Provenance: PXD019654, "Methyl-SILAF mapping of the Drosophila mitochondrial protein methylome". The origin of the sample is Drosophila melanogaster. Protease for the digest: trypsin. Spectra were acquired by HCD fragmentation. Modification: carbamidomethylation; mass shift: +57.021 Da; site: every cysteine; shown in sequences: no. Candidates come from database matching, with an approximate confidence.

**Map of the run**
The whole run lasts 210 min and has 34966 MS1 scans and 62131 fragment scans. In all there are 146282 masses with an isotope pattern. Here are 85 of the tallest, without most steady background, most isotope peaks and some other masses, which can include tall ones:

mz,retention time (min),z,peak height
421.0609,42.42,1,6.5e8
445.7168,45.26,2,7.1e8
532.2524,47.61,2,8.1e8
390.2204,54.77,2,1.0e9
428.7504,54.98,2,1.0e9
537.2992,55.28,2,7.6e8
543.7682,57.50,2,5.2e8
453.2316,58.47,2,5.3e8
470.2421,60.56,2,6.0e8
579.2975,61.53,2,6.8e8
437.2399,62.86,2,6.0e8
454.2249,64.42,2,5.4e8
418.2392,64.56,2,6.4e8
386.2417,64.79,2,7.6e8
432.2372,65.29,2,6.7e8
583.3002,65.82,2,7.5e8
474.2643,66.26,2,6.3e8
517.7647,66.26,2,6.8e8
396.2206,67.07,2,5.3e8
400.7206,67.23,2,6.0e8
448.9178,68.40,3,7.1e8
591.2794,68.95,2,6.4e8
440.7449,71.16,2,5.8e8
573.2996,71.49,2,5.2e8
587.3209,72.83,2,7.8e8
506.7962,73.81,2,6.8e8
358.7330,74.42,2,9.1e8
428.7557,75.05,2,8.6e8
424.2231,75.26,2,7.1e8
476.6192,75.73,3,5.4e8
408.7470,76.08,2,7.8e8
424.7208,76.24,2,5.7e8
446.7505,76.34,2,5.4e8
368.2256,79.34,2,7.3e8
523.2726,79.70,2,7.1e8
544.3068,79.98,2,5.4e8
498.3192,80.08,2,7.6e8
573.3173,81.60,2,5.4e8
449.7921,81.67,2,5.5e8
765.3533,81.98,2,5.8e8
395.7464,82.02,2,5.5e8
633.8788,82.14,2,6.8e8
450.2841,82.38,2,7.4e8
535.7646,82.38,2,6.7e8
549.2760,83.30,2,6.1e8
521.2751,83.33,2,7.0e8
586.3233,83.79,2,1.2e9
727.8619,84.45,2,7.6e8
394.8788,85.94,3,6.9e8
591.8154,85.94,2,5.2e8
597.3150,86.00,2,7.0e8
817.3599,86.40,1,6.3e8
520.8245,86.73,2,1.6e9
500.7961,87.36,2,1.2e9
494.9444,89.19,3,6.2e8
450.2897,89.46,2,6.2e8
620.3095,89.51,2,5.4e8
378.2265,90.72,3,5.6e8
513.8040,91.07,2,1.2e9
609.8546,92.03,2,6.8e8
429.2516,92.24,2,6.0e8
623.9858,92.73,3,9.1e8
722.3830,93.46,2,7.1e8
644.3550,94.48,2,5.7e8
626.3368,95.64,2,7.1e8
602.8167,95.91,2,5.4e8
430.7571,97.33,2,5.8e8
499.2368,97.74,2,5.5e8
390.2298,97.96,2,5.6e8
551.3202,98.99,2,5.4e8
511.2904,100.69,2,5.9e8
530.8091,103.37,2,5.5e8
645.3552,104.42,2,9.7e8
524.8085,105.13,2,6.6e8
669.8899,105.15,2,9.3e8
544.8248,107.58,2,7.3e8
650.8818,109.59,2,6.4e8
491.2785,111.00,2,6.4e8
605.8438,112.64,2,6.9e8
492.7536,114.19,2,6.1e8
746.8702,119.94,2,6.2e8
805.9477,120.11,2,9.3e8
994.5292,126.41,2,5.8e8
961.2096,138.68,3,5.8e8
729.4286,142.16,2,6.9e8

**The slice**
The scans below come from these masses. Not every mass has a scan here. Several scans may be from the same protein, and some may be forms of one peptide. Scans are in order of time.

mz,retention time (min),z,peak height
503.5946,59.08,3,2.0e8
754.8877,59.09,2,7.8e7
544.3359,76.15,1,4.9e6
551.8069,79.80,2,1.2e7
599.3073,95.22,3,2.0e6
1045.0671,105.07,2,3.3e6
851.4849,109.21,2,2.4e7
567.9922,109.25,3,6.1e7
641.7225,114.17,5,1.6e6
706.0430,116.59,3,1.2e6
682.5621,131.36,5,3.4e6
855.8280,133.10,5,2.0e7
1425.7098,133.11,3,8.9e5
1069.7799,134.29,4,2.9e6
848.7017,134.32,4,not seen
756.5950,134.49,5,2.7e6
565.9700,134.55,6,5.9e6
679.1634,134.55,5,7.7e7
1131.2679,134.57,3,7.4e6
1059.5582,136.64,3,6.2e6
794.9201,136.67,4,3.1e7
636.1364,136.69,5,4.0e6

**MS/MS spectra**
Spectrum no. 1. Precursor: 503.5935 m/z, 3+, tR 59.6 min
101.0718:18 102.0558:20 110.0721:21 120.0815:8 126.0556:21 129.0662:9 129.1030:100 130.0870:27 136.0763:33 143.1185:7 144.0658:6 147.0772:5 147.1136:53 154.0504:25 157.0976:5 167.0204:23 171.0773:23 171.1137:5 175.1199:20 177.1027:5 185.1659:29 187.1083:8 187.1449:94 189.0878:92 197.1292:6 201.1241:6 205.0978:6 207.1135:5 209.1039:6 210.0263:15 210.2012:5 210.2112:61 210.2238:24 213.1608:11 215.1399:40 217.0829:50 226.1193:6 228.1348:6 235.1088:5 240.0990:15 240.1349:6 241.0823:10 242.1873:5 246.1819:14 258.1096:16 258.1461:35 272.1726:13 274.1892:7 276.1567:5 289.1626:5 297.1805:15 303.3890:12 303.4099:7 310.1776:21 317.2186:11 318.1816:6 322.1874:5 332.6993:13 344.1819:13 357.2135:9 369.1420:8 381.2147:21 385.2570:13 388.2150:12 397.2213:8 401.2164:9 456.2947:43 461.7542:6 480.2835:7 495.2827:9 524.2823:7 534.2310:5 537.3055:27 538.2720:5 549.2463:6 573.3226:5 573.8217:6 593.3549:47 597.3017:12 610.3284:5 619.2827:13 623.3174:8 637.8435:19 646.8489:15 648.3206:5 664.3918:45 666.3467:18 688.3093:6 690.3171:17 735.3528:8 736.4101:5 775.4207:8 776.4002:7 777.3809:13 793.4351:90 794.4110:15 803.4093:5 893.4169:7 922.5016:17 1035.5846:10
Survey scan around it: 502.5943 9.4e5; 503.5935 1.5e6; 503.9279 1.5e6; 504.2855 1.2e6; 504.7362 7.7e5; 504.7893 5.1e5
Fragment ions: y1 147.11, y2 310.18, y3 381.21, y4 480.28, y5 537.31, y6 666.35, y7 794.41, y8 922.50, y8^2 461.75, y9 1035.58, y11^2 646.85, b2 217.08, y1-18 129.10, y1-17 130.09, y2-17^2 147.08, y7-18 776.40, y7-17 777.38, y10-18^2 573.32, y11-18^2 637.84, a2 189.09, internal GVA 228.13, Q immonium 101.07, E immonium 102.06, Y immonium 136.08, y10-18^2+i 573.82
Putative peptide: SEEQLKQEGVAYK
Estimated confidence: 99%
Other possibilities: none close
Source protein: Dihydrolipoyl dehydrogenase (Dld, Q9VVL7)
Probable co-eluting peptide: TLEAHALPR [z=2] - y1 175.12, b2 215.14, y2 272.17, b3 344.18, y3 385.26, y4 456.29, y5 593.35, b6 623.32, y6 664.39, y7 793.44

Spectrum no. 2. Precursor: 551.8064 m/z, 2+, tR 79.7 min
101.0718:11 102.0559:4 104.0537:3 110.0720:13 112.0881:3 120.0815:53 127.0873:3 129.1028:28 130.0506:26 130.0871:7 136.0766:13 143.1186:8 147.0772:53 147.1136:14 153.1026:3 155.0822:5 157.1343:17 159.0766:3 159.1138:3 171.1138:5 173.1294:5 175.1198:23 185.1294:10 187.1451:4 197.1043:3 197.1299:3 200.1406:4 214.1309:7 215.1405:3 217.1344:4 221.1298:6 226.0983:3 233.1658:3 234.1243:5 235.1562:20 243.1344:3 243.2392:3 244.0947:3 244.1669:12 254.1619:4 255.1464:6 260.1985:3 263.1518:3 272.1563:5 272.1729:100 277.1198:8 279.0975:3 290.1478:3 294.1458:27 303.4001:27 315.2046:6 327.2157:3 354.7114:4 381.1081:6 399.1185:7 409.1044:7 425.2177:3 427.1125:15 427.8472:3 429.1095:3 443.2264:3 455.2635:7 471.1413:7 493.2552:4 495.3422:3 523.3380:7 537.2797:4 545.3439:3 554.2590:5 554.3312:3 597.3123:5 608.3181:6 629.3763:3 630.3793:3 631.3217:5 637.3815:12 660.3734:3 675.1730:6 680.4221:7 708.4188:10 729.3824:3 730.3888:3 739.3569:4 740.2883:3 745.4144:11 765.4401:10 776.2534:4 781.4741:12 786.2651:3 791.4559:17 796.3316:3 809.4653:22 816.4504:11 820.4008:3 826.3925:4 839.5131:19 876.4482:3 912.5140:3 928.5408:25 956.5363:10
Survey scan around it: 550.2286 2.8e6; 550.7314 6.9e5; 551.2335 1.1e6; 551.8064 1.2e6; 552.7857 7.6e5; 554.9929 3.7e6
Fragment ions: y1 147.08, y2 294.15, b2 214.13, b3 327.22, b5 523.34, b6 637.38, b7 708.42, b7^2 354.71, b8 809.47, b9 956.54, y1-17 130.05, y2-17 277.12, b2-17 197.10, b8-18 791.46, a5 495.34, a7 680.42, a8 781.47, a9 928.54, Q immonium 101.07, R-17 immonium 112.09, F immonium 120.08
Putative peptide: GRIPVNATFQ
Estimated confidence: 99%
Other possibilities: none close
Source protein: Dihydrolipoyl dehydrogenase (Dld, Q9VVL7)

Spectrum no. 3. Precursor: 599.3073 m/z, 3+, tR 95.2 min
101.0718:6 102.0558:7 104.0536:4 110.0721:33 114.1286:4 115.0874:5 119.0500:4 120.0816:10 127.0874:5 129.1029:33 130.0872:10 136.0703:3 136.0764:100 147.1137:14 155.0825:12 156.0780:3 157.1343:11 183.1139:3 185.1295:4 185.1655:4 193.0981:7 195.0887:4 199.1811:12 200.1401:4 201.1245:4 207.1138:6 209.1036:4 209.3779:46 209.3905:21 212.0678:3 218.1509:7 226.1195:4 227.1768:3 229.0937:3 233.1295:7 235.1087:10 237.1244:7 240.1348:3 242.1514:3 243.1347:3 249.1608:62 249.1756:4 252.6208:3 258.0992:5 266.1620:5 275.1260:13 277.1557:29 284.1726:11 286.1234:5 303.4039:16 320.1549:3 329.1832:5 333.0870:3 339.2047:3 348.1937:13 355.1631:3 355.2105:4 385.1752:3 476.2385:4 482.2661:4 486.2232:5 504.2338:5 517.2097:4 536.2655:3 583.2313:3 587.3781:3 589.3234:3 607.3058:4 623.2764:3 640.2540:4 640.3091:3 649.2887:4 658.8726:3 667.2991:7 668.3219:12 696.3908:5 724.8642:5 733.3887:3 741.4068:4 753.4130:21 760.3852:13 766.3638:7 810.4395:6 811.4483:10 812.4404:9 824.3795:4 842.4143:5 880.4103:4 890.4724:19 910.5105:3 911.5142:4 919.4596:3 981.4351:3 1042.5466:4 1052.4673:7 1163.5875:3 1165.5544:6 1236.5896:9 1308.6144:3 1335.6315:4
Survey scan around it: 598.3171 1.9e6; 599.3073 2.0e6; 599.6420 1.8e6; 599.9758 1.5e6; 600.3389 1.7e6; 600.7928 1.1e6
Fragment ions: y1 147.11, y2 284.17, y3 355.21, y6 696.39, y7 753.41, y8 890.47, y10 1163.59, y12 1335.63, y12^2 668.32, y13^2 724.86, y14^2 760.39, b2 277.16, b3 348.19, y1-18 129.10, y1-17 130.09, y2-18 266.16, a2 249.16, internal GP-28 127.09, internal GP 155.08, internal AI-28 157.13, internal AI 185.13, internal HG 195.09, internal YA-28 207.11, internal AH 209.10, internal YA 235.11, internal AIG 242.15, internal GPM 286.12, internal GDC 333.09, M immonium 104.05, H immonium 110.07, Y immonium 136.08
Putative peptide: IYAIGDCIHGPMLAHK
Estimated confidence: 99%
Other possibilities: none close
Source protein: Dihydrolipoyl dehydrogenase (Dld, Q9VVL7)

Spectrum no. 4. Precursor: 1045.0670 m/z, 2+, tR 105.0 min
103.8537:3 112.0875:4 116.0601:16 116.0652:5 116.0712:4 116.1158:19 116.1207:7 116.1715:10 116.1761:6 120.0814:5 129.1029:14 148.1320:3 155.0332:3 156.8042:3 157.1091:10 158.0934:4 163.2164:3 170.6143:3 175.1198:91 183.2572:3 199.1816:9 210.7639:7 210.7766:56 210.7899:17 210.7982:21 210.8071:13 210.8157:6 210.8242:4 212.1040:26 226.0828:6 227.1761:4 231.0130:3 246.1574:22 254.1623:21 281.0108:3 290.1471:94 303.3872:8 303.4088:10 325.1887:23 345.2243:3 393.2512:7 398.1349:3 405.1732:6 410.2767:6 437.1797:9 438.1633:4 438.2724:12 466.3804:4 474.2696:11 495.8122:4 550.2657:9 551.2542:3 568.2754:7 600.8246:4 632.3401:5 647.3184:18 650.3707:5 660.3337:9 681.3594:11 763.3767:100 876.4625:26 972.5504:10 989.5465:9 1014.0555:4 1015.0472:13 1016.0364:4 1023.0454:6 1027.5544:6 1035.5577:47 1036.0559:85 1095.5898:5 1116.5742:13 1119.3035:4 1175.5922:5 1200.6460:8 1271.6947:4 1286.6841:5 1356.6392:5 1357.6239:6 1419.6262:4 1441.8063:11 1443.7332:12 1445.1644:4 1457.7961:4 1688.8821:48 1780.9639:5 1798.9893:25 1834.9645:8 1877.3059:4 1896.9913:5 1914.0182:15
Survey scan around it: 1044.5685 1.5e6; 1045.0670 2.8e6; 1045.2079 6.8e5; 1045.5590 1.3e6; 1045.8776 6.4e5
Fragment ions: y1 175.12, y2 290.15, y3 405.17, y5 632.34, y9 972.55, y12 1271.69, y14 1441.81, y17 1834.96, b2 254.16, b5 647.32, b10 1116.57, b12 1286.68, b17 1798.99, b18 1914.02, y1-18 157.11, y1-17 158.09, b17-18 1780.96, b18-17 1896.99, parent-18^2 1035.56, parent-17^2 1036.06, R-17 immonium 112.09
Putative peptide: RPYTEGLGLEAVGIVKDDR picked at isotope +1
Estimated confidence: 99%
Other possibilities: none close
Source protein: Dihydrolipoyl dehydrogenase (Dld, Q9VVL7)

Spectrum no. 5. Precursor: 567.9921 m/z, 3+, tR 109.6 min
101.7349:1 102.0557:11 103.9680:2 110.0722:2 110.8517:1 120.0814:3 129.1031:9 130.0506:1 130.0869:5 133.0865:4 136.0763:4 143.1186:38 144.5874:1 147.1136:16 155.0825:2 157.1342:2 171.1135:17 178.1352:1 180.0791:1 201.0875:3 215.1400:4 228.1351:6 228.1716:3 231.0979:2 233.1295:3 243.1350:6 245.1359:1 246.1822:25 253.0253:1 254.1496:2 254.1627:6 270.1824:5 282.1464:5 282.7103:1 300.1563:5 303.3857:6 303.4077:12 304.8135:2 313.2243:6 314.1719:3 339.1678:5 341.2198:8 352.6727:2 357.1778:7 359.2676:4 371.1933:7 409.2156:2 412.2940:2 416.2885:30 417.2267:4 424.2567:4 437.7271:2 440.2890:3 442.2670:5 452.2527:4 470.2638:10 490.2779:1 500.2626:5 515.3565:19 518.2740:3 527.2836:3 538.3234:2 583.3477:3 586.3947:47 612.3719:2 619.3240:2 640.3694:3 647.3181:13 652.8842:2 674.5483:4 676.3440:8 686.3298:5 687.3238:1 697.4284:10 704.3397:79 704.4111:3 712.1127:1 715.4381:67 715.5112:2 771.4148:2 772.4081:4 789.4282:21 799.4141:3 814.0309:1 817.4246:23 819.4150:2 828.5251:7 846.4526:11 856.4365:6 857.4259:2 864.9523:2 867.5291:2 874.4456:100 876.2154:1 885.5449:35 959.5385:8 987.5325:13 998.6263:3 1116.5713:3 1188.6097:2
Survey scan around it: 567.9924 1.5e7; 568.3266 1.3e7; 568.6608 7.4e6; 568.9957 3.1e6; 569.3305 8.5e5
Fragment ions: y1 147.11, y2 246.18, y3 359.27, y4 416.29, y5 515.36, y6 586.39, y7 715.44, y8 828.53, y9 885.54, y10 998.63, b2 254.16, b3 417.23, b4 518.27, b5 647.32, b6 704.34, b6^2 352.67, b7 817.42, b7^2 409.22, b8 874.45, b8^2 437.73, b9 987.53, b10 1116.57, y1-18 129.10, y1-17 130.09, y2-18 228.17, y7-18 697.43, y9-18 867.53, b4-18 500.26, b6-18 686.33, b7-18 799.41, b8-18 856.44, b8-17 857.43, a4 490.28, a5 619.32, a6 676.34, a7 789.43, a8 846.45, a9 959.54, internal GL-28 143.12, internal GL 171.11, internal EA 201.09, internal LE-28 215.14, internal GLG 228.14, internal TE 231.10, internal LE 243.14, internal VGI 270.18, internal EGL-18 282.15, internal EGL 300.16, internal LEA 314.17, internal GLGL 341.22, internal EGLG 357.18, internal GLEA 371.19, E immonium 102.06, Y immonium 136.08
Putative peptide: RPYTEGLGLEAVGIVK
Estimated confidence: 99%
Other possibilities: none close
Source protein: Dihydrolipoyl dehydrogenase (Dld, Q9VVL7)

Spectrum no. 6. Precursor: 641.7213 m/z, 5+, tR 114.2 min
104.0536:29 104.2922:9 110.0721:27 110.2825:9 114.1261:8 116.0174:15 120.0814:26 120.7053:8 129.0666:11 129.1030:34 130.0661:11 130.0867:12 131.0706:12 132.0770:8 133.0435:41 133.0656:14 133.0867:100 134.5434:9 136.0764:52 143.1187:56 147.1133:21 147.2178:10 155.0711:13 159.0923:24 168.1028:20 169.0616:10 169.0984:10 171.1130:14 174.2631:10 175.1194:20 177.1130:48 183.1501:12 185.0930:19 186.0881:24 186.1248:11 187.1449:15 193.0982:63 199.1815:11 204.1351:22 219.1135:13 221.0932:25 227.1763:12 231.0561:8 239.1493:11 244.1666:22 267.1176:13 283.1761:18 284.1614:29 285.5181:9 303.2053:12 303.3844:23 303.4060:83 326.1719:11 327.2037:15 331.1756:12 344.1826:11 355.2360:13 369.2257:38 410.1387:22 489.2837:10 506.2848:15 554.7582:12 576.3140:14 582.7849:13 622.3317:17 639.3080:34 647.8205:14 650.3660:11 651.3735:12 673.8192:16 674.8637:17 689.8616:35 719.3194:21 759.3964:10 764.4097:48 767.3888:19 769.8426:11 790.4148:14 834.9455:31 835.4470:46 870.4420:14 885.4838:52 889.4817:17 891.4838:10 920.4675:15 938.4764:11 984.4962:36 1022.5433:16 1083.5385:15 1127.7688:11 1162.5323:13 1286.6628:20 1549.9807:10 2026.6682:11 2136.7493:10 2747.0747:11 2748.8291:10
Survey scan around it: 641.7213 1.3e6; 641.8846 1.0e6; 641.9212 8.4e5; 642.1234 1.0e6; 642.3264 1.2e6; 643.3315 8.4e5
Fragment ions: y1 147.11, y2 204.14, y3 303.21, y4 489.28, y9 1022.54, y11 1286.66, y15^2 834.95, b2 171.11, b9 885.48, b12^2 639.31, b13^2 719.32, y1-18 129.10, y1-17 130.09, y2-18 186.12, a2 143.12, internal VPS 284.16, internal PEV 326.17, H immonium 110.07, C(cam) immonium 133.04, Y immonium 136.08, W immonium 159.09, y15^2+i 835.45
Putative peptide: GINGGHVHIDYNCVPSVVYTHPEVAWVGK
Estimated confidence: 90%
Other possibilities: none close
Source protein: Dihydrolipoyl dehydrogenase (Dld, Q9VVL7)

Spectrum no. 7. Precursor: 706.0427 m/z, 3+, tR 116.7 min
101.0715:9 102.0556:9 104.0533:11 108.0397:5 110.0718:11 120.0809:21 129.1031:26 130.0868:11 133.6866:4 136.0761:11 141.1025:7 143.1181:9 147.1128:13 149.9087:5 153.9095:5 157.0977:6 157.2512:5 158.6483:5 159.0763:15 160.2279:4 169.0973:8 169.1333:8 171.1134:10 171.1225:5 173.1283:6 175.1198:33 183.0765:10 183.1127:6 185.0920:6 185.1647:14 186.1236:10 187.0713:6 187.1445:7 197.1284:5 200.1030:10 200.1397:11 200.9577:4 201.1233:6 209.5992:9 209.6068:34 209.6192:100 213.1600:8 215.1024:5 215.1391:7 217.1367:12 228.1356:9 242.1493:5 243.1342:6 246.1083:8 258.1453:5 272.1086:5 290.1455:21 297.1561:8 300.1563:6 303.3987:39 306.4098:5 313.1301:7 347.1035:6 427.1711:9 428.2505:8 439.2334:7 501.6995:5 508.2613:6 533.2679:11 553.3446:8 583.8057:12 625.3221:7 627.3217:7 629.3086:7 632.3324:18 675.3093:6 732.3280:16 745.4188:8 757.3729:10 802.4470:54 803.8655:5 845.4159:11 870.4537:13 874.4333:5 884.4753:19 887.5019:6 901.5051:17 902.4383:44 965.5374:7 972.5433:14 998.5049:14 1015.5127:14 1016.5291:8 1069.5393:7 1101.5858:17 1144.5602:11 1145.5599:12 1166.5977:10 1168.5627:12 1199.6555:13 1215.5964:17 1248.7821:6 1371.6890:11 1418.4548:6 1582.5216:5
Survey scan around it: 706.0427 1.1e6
Fragment ions: y1 175.12, y2 290.15, y4 533.27, y5 632.33, y6 745.42, y7 802.45, y8 901.51, y9 972.54, y10 1101.59, b5 675.31, b6 732.33, b7 845.42, b8 902.44, b9 1015.51, b9^2 508.26, b10 1144.56, b11 1215.60, b13 1371.69, y8-17 884.48, b9-17 998.50, internal GLG 228.14, internal EGL 300.16, E immonium 102.06, Y immonium 136.08, b10+i 1145.56
Putative peptide: [+27.9949]-RPYTEGLGLEAVGIVKDDR
Estimated confidence: 45%
Other possibilities: RPYT[+27.9949]EGLGLEAVGIVKDDR 5%; something unlisted 50%
The doubt is over which residue is modified.
Source protein: Dihydrolipoyl dehydrogenase (Dld, Q9VVL7), if the peptide is right

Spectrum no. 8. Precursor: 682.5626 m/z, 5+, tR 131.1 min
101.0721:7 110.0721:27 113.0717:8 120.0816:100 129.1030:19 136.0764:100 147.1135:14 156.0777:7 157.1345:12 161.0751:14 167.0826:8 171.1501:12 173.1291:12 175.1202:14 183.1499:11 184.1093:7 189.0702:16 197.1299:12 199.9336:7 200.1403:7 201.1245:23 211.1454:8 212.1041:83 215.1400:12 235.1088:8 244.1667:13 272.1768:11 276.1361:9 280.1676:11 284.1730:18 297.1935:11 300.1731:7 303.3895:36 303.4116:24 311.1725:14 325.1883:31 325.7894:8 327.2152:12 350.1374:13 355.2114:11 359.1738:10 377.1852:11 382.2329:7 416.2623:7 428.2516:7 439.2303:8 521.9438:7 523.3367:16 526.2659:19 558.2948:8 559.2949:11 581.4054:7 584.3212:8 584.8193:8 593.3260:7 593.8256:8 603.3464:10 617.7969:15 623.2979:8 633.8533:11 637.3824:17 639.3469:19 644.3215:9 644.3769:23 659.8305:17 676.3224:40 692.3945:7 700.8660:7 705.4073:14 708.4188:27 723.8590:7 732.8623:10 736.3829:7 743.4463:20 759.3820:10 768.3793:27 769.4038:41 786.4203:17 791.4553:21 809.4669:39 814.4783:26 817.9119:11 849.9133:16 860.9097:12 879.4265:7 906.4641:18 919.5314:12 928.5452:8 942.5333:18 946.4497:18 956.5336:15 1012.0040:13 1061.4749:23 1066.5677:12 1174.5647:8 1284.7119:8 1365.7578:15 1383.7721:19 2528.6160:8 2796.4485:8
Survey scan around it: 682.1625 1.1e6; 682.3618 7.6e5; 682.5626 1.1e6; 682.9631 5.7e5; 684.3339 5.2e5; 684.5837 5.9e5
Fragment ions: y1 147.11, y2 284.17, y3 355.21, y7 769.40, y8 906.46, y12^2 676.32, y13^2 732.86, y14^2 768.38, y15^2 849.91, y18^2 1012.00, b3 327.22, b5 523.34, b6 637.38, b7 708.42, b8 809.47, b9 956.53, b11^2 593.33, b12 1284.71, b13 1383.77, b13^2 692.39, y1-18 129.10, y7-64 705.41, y12-64^2 644.32, y13-64^2 700.87, y13-18^2 723.86, y14-64^2 736.38, y14-18^2 759.38, y15-64^2 817.91, b8-18 791.46, b11-18^2 584.32, b12-18^2 633.85, a9 928.55, internal TV-28 173.13, internal IP-28 183.15, internal PN-28 184.11, internal PV 197.13, internal TV 201.12, internal IP 211.15, internal PN 212.10, internal YA 235.11, internal FQ 276.14, internal PVN 311.17, internal PNI 325.19, internal TFQ-18 359.17, internal TFQ 377.19, internal QTVV 428.25, Q immonium 101.07, H immonium 110.07, F immonium 120.08, Y immonium 136.08, b11-18^2+i 584.82, b11^2+i 593.83
Putative peptide: GRIPVNATFQTVVPNIYAIGDCIHGPM[+15.9949]LAHK picked at isotope +3
Estimated confidence: 98%
Other possibilities: none close
Source protein: Dihydrolipoyl dehydrogenase (Dld, Q9VVL7)

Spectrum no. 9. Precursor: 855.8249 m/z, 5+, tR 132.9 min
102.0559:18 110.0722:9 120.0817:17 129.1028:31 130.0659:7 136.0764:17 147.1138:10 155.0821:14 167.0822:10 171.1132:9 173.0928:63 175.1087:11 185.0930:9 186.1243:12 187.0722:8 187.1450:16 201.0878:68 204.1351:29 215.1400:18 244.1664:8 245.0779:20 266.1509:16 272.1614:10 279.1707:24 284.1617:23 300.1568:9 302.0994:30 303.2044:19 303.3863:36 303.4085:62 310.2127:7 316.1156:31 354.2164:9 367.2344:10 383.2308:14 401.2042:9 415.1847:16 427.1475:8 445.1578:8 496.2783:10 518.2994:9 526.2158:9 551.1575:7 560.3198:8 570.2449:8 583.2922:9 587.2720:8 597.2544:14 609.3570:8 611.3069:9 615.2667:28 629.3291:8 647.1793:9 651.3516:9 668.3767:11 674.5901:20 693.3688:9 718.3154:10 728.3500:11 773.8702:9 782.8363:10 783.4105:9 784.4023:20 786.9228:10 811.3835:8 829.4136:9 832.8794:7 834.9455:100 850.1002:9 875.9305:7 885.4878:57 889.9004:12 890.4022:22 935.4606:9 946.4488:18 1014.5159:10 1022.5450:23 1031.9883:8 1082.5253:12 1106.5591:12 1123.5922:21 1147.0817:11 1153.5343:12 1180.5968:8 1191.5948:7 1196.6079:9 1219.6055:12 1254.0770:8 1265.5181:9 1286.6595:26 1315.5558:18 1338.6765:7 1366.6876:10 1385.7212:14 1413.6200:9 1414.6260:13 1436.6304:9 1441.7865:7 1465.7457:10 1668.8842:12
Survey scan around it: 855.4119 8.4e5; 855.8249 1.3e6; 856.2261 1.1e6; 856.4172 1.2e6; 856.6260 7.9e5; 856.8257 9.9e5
Against scan 6, the neutral mass is about 1070.52 Da heavier. The peaks in common include scan 6's y1, y2, y3, y9, y11 and y15^2.
Fragment ions: y1 147.11, y2 204.14, y3 303.20, y5 560.32, y8 885.49, y9 1022.55, y10 1123.59, y11 1286.66, y12 1385.72, y12^2 693.37, y15 1668.88, y15^2 834.95, b2 201.09, b3 316.12, b4 445.16, b6 615.27, b7 728.35, y1-18 129.10, y2-18 186.12, y10-17 1106.56, b4-18 427.15, b6-18 597.25, b8-18 811.38, a2 173.09, a6 587.27, internal VPS-18 266.15, internal VPS 284.16, internal EGL 300.16, internal DEG 302.10, internal VPSV 383.23, internal TIEG 401.20, internal DEGL 415.18, internal PEVAW 583.29, E immonium 102.06, H immonium 110.07, Y immonium 136.08
Putative peptide: AEDEGLITIEGINGGHVHIDYNCVPSVVYTHPEVAWVGK
Estimated confidence: 90%
Other possibilities: none close
Source protein: Dihydrolipoyl dehydrogenase (Dld, Q9VVL7)

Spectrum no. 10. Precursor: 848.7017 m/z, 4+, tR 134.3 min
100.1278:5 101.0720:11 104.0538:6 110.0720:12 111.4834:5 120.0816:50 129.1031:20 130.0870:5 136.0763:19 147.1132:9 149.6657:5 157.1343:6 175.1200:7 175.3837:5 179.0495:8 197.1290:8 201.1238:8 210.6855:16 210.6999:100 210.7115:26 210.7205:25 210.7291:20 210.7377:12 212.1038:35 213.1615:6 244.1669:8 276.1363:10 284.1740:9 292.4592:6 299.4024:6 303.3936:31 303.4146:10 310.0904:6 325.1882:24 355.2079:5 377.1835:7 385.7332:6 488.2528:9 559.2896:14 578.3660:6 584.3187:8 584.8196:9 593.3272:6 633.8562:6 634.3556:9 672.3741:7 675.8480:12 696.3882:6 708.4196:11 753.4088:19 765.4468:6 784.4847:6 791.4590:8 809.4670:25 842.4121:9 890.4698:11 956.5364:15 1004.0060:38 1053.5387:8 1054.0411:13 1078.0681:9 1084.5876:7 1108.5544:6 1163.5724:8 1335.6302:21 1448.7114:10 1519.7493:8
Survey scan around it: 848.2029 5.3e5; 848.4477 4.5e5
Fragment ions: y1 147.11, y2 284.17, y3 355.21, y6 696.39, y7 753.41, y8 890.47, y10 1163.57, y12 1335.63, y13 1448.71, y14 1519.75, y18^2 1004.01, y19^2 1053.54, b7 708.42, b8 809.47, b9 956.54, b10 1084.59, b11^2 593.33, y1-18 129.10, y1-17 130.09, b8-18 791.46, b11-18^2 584.32, b11-17^2 584.82, b12-18^2 633.86, b12-17^2 634.36, internal PNI 325.19, internal TFQ 377.18, internal PNIY 488.25, internal PNIYA 559.29, internal PNIYAI 672.37, Q immonium 101.07, M immonium 104.05, H immonium 110.07, F immonium 120.08, Y immonium 136.08, y19^2+i 1054.04
Putative peptide: GRIPVNATFQTVVPNIYAIGDCIHGPMLAHK picked at isotope +2
Estimated confidence: 99%
Other possibilities: none close
Source protein: Dihydrolipoyl dehydrogenase (Dld, Q9VVL7)

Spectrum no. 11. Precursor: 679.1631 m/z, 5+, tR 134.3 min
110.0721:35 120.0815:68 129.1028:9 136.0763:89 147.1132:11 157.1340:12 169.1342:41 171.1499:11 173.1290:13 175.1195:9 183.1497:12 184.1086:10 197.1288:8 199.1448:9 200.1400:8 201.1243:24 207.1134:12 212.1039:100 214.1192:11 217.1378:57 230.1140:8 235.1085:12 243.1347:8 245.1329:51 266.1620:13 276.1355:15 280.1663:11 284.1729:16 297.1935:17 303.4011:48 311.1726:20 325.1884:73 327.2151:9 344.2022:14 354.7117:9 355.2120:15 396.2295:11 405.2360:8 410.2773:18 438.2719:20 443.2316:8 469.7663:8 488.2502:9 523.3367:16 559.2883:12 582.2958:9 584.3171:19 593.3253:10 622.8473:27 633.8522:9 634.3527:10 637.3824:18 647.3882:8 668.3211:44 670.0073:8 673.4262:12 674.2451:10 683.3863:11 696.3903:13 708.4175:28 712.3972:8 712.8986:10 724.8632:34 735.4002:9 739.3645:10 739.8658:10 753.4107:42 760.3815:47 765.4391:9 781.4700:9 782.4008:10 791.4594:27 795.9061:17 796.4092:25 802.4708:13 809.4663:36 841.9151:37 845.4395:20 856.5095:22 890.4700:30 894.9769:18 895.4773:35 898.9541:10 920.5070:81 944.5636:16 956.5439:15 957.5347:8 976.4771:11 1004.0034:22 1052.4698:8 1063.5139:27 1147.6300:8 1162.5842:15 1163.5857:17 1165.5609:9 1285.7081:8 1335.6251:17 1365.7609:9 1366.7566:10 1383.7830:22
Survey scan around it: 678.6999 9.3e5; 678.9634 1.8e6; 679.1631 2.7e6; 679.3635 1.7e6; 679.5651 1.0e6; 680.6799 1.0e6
Fragment ions: y1 147.11, y2 284.17, y3 355.21, y6 696.39, y7 753.41, y8 890.47, y10 1163.59, y10^2 582.30, y12 1335.63, y12^2 668.32, y13^2 724.86, y14^2 760.38, y15^2 841.92, y18^2 1004.00, b3 327.22, b5 523.34, b6 637.38, b7 708.42, b7^2 354.71, b8 809.47, b8^2 405.24, b9 956.54, b11^2 593.33, b13 1383.78, y1-18 129.10, y2-18 266.16, b8-18 791.46, b8-18^2 396.23, b9-18^2 469.77, b11-18^2 584.32, b12-18^2 633.85, b13-18 1365.76, b13-17 1366.76, b13-18^2 683.39, a8 781.47, internal PV-28 169.13, internal VV-28 171.15, internal TV-28 173.13, internal PN-28 184.11, internal PV 197.13, internal VV 199.14, internal TV 201.12, internal YA-28 207.11, internal PN 212.10, internal VN 214.12, internal ML-28 217.14, internal QT 230.11, internal YA 235.11, internal ML 245.13, internal FQ 276.14, internal PVN 311.17, internal PNI 325.19, internal PNIY 488.25, internal PNIYA 559.29, H immonium 110.07, F immonium 120.08, Y immonium 136.08, b12-18^2+i 634.35
Putative peptide: GRIPVNATFQTVVPNIYAIGDCIHGPMLAHK picked at isotope +2
Estimated confidence: 99%
Other possibilities: none close
Source protein: Dihydrolipoyl dehydrogenase (Dld, Q9VVL7)

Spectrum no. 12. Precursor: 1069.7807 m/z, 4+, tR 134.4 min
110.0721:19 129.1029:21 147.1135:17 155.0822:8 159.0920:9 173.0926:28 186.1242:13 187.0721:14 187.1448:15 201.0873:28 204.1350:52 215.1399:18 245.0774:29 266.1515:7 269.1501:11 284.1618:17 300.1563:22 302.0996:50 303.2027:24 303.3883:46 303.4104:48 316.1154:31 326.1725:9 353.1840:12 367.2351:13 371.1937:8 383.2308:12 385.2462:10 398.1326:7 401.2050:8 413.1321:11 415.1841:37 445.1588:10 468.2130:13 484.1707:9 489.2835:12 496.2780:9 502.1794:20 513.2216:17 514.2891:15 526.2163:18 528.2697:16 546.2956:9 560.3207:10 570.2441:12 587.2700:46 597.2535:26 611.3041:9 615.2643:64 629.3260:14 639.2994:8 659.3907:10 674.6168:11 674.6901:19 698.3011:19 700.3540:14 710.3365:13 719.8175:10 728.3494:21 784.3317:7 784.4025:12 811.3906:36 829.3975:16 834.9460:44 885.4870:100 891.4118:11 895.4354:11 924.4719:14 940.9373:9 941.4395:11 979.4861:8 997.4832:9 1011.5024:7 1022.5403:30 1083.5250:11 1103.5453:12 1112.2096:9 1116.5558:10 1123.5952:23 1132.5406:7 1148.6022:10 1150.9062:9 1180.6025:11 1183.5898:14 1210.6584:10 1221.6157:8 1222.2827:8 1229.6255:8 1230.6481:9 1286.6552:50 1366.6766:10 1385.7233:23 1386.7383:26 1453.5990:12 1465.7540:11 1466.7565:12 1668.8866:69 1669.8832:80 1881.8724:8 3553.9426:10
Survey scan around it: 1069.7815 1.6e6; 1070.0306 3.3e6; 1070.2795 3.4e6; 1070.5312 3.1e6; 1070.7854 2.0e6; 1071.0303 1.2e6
Compared with scan 9, the neutral mass is about 1.01 Da heavier. Recurring here: scan 9's y5, y8, y9, y10, y11, y12, y15 and y15^2.
Fragment ions: y1 147.11, y2 204.14, y3 303.20, y4 489.28, y5 560.32, y6 659.39, y8 885.49, y9 1022.54, y10 1123.60, y11 1286.66, y12 1385.72, y15 1668.89, y15^2 834.95, y19^2 1103.55, y30^3 1112.21, y32^3 1183.59, b2 201.09, b3 316.12, b4 445.16, b5 502.18, b6 615.26, b7 728.35, b8 829.40, b28^3 997.48, y1-18 129.10, y2-18 186.12, b5-18 484.17, b6-18 597.25, b7-18 710.34, b8-18 811.39, b9-18 924.47, a2 173.09, a6 587.27, a7 700.35, internal EG 187.07, internal IT-28 187.14, internal IT 215.14, internal ED 245.08, internal VPS-18 266.15, internal VPS 284.16, internal EGL 300.16, internal DEG 302.10, internal PEV 326.17, internal VPSV 383.23, internal GLIT 385.25, internal TIEG 401.21, internal DEGL 415.18, internal PSVVY 546.30, H immonium 110.07, W immonium 159.09, y12+i 1386.74, y15+i 1669.88
Putative peptide: AEDEGLITIEGINGGHVHIDYN[+0.9840]CVPSVVYTHPEVAWVGK
Estimated confidence: 55%
Other possibilities: AEDEGLITIEGINGGHVHIDYNCVPSVVYTHPEVAWVGK picked at isotope +1 20%; AEDEGLITIEGIN[+0.9840]GGHVHIDYNCVPSVVYTHPEVAWVGK 20%
Source protein: Dihydrolipoyl dehydrogenase (Dld, Q9VVL7)

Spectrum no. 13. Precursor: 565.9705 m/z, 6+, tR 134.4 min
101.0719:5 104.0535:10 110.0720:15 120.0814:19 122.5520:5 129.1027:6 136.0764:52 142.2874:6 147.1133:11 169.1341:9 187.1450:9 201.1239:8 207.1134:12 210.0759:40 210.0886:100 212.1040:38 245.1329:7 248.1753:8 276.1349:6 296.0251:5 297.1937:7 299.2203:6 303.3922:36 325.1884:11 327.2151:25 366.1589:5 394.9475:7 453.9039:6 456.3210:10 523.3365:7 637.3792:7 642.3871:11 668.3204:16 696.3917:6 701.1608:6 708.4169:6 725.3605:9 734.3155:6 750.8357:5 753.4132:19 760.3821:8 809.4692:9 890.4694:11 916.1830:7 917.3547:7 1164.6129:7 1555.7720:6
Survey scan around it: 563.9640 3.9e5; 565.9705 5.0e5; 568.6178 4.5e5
Fragment ions: y1 147.11, y6 696.39, y7 753.41, y8 890.47, y12^2 668.32, y14^2 760.38, b3 327.22, b5 523.34, b6 637.38, b7 708.42, b8 809.47, y1-18 129.10, a3 299.22, internal PNI 325.19, Q immonium 101.07, M immonium 104.05, H immonium 110.07, F immonium 120.08, Y immonium 136.08
Putative peptide: GRIPVNATFQTVVPNIYAIGDCIHGPMLAHK picked at isotope +1
Estimated confidence: 85%
Other possibilities: something unlisted 15%
Source protein: Dihydrolipoyl dehydrogenase (Dld, Q9VVL7)

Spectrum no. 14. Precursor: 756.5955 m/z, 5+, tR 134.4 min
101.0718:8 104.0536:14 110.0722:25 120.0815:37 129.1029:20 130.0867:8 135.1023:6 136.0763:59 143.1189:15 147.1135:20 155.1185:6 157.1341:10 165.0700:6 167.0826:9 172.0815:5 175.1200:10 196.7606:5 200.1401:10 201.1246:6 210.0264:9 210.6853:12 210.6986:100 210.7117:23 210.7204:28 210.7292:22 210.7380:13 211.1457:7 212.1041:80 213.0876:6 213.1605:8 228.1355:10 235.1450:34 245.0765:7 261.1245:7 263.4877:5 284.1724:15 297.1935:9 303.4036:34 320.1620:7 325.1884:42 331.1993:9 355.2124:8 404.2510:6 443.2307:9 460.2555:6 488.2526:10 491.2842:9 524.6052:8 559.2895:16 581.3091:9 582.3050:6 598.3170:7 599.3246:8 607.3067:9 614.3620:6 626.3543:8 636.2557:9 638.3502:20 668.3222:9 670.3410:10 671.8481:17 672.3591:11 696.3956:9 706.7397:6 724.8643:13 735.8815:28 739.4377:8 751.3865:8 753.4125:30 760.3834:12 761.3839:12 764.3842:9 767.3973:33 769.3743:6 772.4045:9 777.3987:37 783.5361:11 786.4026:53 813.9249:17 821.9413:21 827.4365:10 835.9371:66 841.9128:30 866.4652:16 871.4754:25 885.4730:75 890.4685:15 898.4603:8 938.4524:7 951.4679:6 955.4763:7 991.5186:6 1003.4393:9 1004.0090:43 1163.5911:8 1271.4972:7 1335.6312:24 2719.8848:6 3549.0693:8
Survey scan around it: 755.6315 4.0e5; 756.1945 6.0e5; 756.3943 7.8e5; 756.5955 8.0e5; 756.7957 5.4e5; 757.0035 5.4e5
Fragment ions: y1 147.11, y2 284.17, y3 355.21, y5 599.32, y6 696.40, y7 753.41, y8 890.47, y10 1163.59, y10^2 582.31, y12 1335.63, y12^2 668.32, y13^2 724.86, y14^2 760.38, y15^2 841.91, y16^2 898.46, y17^2 955.48, y18^2 1004.01, b11^2 598.32, b12^2 671.85, b13^2 735.88, b14^2 786.40, b14^3 524.61, b15^2 835.94, b16^2 885.47, y1-18 129.10, y1-17 130.09, y14-18^2 751.39, b14-18^2 777.40, b15-17^2 827.44, internal NI-28 200.14, internal TV 201.12, internal IP 211.15, internal PN 212.10, internal NI 228.14, internal ATF 320.16, internal PNI 325.19, internal PNIY 488.25, internal PNIYA 559.29, Q immonium 101.07, M immonium 104.05, H immonium 110.07, F immonium 120.08, Y immonium 136.08
Putative peptide: DDRGRIPVNATFQTVVPNIYAIGDCIHGPMLAHK picked at isotope +3
Estimated confidence: 99%
Other possibilities: none close
Source protein: Dihydrolipoyl dehydrogenase (Dld, Q9VVL7)

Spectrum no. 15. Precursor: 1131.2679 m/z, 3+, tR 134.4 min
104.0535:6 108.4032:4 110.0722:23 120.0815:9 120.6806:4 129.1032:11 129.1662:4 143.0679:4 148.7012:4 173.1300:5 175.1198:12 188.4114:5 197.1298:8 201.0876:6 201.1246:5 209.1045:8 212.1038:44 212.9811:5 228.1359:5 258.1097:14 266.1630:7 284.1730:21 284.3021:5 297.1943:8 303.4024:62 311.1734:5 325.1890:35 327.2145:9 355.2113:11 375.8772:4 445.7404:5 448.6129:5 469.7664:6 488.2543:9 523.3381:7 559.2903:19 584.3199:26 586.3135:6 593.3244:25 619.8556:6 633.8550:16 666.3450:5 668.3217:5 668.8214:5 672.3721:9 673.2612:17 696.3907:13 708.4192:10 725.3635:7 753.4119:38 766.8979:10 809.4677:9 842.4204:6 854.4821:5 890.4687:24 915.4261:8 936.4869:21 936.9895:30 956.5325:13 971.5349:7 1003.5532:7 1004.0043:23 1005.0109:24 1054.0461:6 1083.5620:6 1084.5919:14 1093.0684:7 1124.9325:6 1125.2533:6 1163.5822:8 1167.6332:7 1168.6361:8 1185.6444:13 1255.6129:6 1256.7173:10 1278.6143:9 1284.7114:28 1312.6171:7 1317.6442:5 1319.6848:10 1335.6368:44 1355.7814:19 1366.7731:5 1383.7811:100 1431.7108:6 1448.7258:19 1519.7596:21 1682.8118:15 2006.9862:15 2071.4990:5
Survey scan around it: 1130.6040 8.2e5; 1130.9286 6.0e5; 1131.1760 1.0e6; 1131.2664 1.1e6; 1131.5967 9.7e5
Fragment ions: y2 284.17, y3 355.21, y6 696.39, y7 753.41, y8 890.47, y8^2 445.74, y9 1003.55, y10 1163.58, y11 1278.61, y12 1335.64, y12^2 668.32, y13 1448.73, y14 1519.76, y15 1682.81, y18 2006.99, y18^2 1004.00, b3 327.21, b5 523.34, b7 708.42, b8 809.47, b9 956.53, b10 1084.59, b11 1185.64, b11^2 593.32, b12 1284.71, b13 1383.78, b16^2 854.48, b18^2 971.53, y1-18 129.10, y2-18 266.16, b9-18^2 469.77, b11-18 1167.63, b11-18^2 584.32, b12-18^2 633.86, a12 1256.72, a13 1355.78, internal TV-28 173.13, internal PV 197.13, internal TV 201.12, internal AH 209.10, internal PN 212.10, internal NI 228.14, internal PVN 311.17, internal PNI 325.19, internal PNIY 488.25, internal PNIYA 559.29, internal PNIYAI 672.37, M immonium 104.05, H immonium 110.07, F immonium 120.08, y12^2+i 668.82, b11-18+i 1168.64
Putative peptide: GRIPVNATFQTVVPNIYAIGDCIHGPMLAHK picked at isotope +2
Estimated confidence: 99%
Other possibilities: none close
Source protein: Dihydrolipoyl dehydrogenase (Dld, Q9VVL7)

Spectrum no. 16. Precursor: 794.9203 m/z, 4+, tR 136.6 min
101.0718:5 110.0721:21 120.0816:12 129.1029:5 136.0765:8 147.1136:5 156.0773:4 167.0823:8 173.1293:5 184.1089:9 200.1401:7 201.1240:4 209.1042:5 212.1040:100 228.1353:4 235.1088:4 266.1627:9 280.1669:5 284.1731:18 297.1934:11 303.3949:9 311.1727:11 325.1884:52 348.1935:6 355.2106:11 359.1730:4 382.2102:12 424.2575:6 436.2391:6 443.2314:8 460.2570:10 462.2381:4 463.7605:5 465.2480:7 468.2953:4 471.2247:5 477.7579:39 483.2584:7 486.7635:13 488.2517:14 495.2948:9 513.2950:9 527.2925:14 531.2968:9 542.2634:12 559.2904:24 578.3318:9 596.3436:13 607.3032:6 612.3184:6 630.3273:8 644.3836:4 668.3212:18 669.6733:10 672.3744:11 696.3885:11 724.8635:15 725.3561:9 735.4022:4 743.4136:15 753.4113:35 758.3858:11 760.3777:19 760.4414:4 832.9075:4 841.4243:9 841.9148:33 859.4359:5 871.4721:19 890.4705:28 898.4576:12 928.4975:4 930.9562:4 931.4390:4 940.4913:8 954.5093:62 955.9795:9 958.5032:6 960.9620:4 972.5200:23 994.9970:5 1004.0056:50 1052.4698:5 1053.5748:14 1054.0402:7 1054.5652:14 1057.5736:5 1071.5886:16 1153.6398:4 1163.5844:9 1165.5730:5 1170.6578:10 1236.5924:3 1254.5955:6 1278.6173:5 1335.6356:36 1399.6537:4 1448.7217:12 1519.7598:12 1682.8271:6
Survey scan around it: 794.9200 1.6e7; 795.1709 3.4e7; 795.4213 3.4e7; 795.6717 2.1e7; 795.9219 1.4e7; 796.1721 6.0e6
Compared with scan 3, this peptide measures about 1380.75 Da heavier. The peaks in common include scan 3's y6, y7, y8, y10, y12, y12^2, y13^2 and y14^2.
Fragment ions: y1 147.11, y2 284.17, y3 355.21, y4 468.30, y6 696.39, y7 753.41, y8 890.47, y10 1163.58, y11 1278.62, y12 1335.64, y12^2 668.32, y13 1448.72, y13^2 724.86, y14 1519.76, y14^2 760.38, y15 1682.83, y15^2 841.91, y16^2 898.46, y18^2 1004.01, y18^3 669.67, b4 424.26, b5 495.29, b6 596.34, b7 743.41, b8 871.47, b9 972.52, b10 1071.59, b11 1170.66, y1-18 129.10, y2-18 266.16, y15-18^2 832.91, y18-18^2 995.00, b6-18 578.33, b9-18 954.51, b10-18 1053.57, b10-17 1054.57, b11-17 1153.64, internal TV-28 173.13, internal PN-28 184.11, internal NI-28 200.14, internal TV 201.12, internal AH 209.10, internal PN 212.10, internal NI 228.14, internal YA 235.11, internal PVN 311.17, internal PNI 325.19, internal IYA 348.19, internal PVNA 382.21, internal NIYA 462.24, internal PVNAT 483.26, internal PNIY 488.25, internal PNIYA 559.29, internal PVNATF 630.33, internal PNIYAI 672.37, Q immonium 101.07, H immonium 110.07, F immonium 120.08, Y immonium 136.08
Putative peptide: IPVNATFQTVVPNIYAIGDCIHGPMLAHK
Estimated confidence: 98%
Other possibilities: none close
Source protein: Dihydrolipoyl dehydrogenase (Dld, Q9VVL7)

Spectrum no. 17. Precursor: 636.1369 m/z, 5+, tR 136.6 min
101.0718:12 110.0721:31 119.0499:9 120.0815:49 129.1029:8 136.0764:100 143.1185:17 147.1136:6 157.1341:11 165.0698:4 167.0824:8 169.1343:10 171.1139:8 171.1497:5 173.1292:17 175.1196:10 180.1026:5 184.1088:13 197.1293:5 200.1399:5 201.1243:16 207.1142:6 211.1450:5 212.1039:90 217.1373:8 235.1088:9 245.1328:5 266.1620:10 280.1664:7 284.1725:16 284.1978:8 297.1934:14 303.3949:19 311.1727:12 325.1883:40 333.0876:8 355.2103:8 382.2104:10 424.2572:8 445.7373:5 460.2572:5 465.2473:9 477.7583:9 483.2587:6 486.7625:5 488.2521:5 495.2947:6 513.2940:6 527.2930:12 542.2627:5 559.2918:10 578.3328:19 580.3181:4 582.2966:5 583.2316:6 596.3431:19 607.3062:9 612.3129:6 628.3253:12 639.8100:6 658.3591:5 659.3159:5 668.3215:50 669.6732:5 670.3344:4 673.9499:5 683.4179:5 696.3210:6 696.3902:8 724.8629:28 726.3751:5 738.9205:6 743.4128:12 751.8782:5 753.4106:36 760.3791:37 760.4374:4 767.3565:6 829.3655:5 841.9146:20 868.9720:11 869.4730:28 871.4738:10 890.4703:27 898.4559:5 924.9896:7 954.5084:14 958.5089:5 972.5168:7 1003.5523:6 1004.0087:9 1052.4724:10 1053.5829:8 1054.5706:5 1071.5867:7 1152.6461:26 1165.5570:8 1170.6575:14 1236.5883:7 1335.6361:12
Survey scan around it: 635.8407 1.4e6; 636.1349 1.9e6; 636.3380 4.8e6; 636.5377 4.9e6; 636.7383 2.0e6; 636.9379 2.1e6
Same neutral mass as scan 16, in a different charge state and at about the same time. Recurring here: that scan's y12, y12^2, y13^2, y14^2, y15^2, y16^2, y18^2 and y18^3.
Fragment ions: y1 147.11, y2 284.17, y3 355.21, y6 696.39, y7 753.41, y8 890.47, y8^2 445.74, y9 1003.55, y10^2 582.30, y11^2 639.81, y12 1335.64, y12^2 668.32, y13^2 724.86, y14^2 760.38, y15^2 841.91, y16^2 898.46, y18^2 1004.01, y18^3 669.67, b2 211.15, b4 424.26, b5 495.29, b6 596.34, b7 743.41, b8 871.47, b9 972.52, b10 1071.59, b11 1170.66, y1-18 129.10, y2-18 266.16, y12-18^2 659.32, b6-18 578.33, b9-18 954.51, b10-18 1053.58, b10-17 1054.57, b11-18 1152.65, internal IG-28 143.12, internal PV-28 169.13, internal IG 171.11, internal TV-28 173.13, internal PN-28 184.11, internal PV 197.13, internal TV 201.12, internal YA-28 207.11, internal PN 212.10, internal ML-28 217.14, internal YA 235.11, internal ML 245.13, internal PVN 311.17, internal PNI 325.19, internal GDC 333.09, internal PVNA 382.21, internal PVNAT 483.26, internal PNIY 488.25, internal PNIYA 559.29, Q immonium 101.07, H immonium 110.07, F immonium 120.08, Y immonium 136.08
Putative peptide: IPVNATFQTVVPNIYAIGDCIHGPMLAHK
Estimated confidence: 99%
Other possibilities: none close
Source protein: Dihydrolipoyl dehydrogenase (Dld, Q9VVL7)

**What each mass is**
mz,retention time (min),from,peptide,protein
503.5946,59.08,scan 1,SEEQLKQEGVAYK,Dld
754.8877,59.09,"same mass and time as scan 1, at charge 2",SEEQLKQEGVAYK,Dld
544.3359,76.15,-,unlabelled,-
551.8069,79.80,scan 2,GRIPVNATFQ,Dld
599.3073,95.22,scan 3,IYAIGDCIHGPMLAHK,Dld
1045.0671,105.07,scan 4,RPYTEGLGLEAVGIVKDDR picked at isotope +1,Dld
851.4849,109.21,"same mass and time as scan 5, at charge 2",RPYTEGLGLEAVGIVK,Dld
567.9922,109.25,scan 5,RPYTEGLGLEAVGIVK,Dld
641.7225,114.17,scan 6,GINGGHVHIDYNCVPSVVYTHPEVAWVGK,Dld
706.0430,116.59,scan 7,[+27.9949]-RPYTEGLGLEAVGIVKDDR (only a guess),"Dld, if the peptide is right"
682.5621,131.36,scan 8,GRIPVNATFQTVVPNIYAIGDCIHGPM[+15.9949]LAHK picked at isotope +3,Dld
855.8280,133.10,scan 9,AEDEGLITIEGINGGHVHIDYNCVPSVVYTHPEVAWVGK,Dld
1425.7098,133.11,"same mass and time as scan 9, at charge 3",AEDEGLITIEGINGGHVHIDYNCVPSVVYTHPEVAWVGK,Dld
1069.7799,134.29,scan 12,AEDEGLITIEGINGGHVHIDYN[+0.9840]CVPSVVYTHPEVAWVGK (modification uncertain),Dld
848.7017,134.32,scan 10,GRIPVNATFQTVVPNIYAIGDCIHGPMLAHK picked at isotope +2,Dld
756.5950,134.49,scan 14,DDRGRIPVNATFQTVVPNIYAIGDCIHGPMLAHK picked at isotope +3,Dld
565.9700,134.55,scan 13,GRIPVNATFQTVVPNIYAIGDCIHGPMLAHK picked at isotope +1,Dld
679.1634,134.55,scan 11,GRIPVNATFQTVVPNIYAIGDCIHGPMLAHK picked at isotope +2,Dld
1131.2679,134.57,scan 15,GRIPVNATFQTVVPNIYAIGDCIHGPMLAHK picked at isotope +2,Dld
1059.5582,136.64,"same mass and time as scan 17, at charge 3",IPVNATFQTVVPNIYAIGDCIHGPMLAHK,Dld
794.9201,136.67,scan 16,IPVNATFQTVVPNIYAIGDCIHGPMLAHK,Dld
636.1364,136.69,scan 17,IPVNATFQTVVPNIYAIGDCIHGPMLAHK,Dld

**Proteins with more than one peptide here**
- Scans 1, 2, 3, 4, 5, 6, 8, 9, 10, 11, 12, 13, 14, 15, 16 and 17: 10 peptides of Dihydrolipoyl dehydrogenase (Dld, Q9VVL7). These scans cover residues 311-412 of its 504 residues. Scan 7 may belong here too.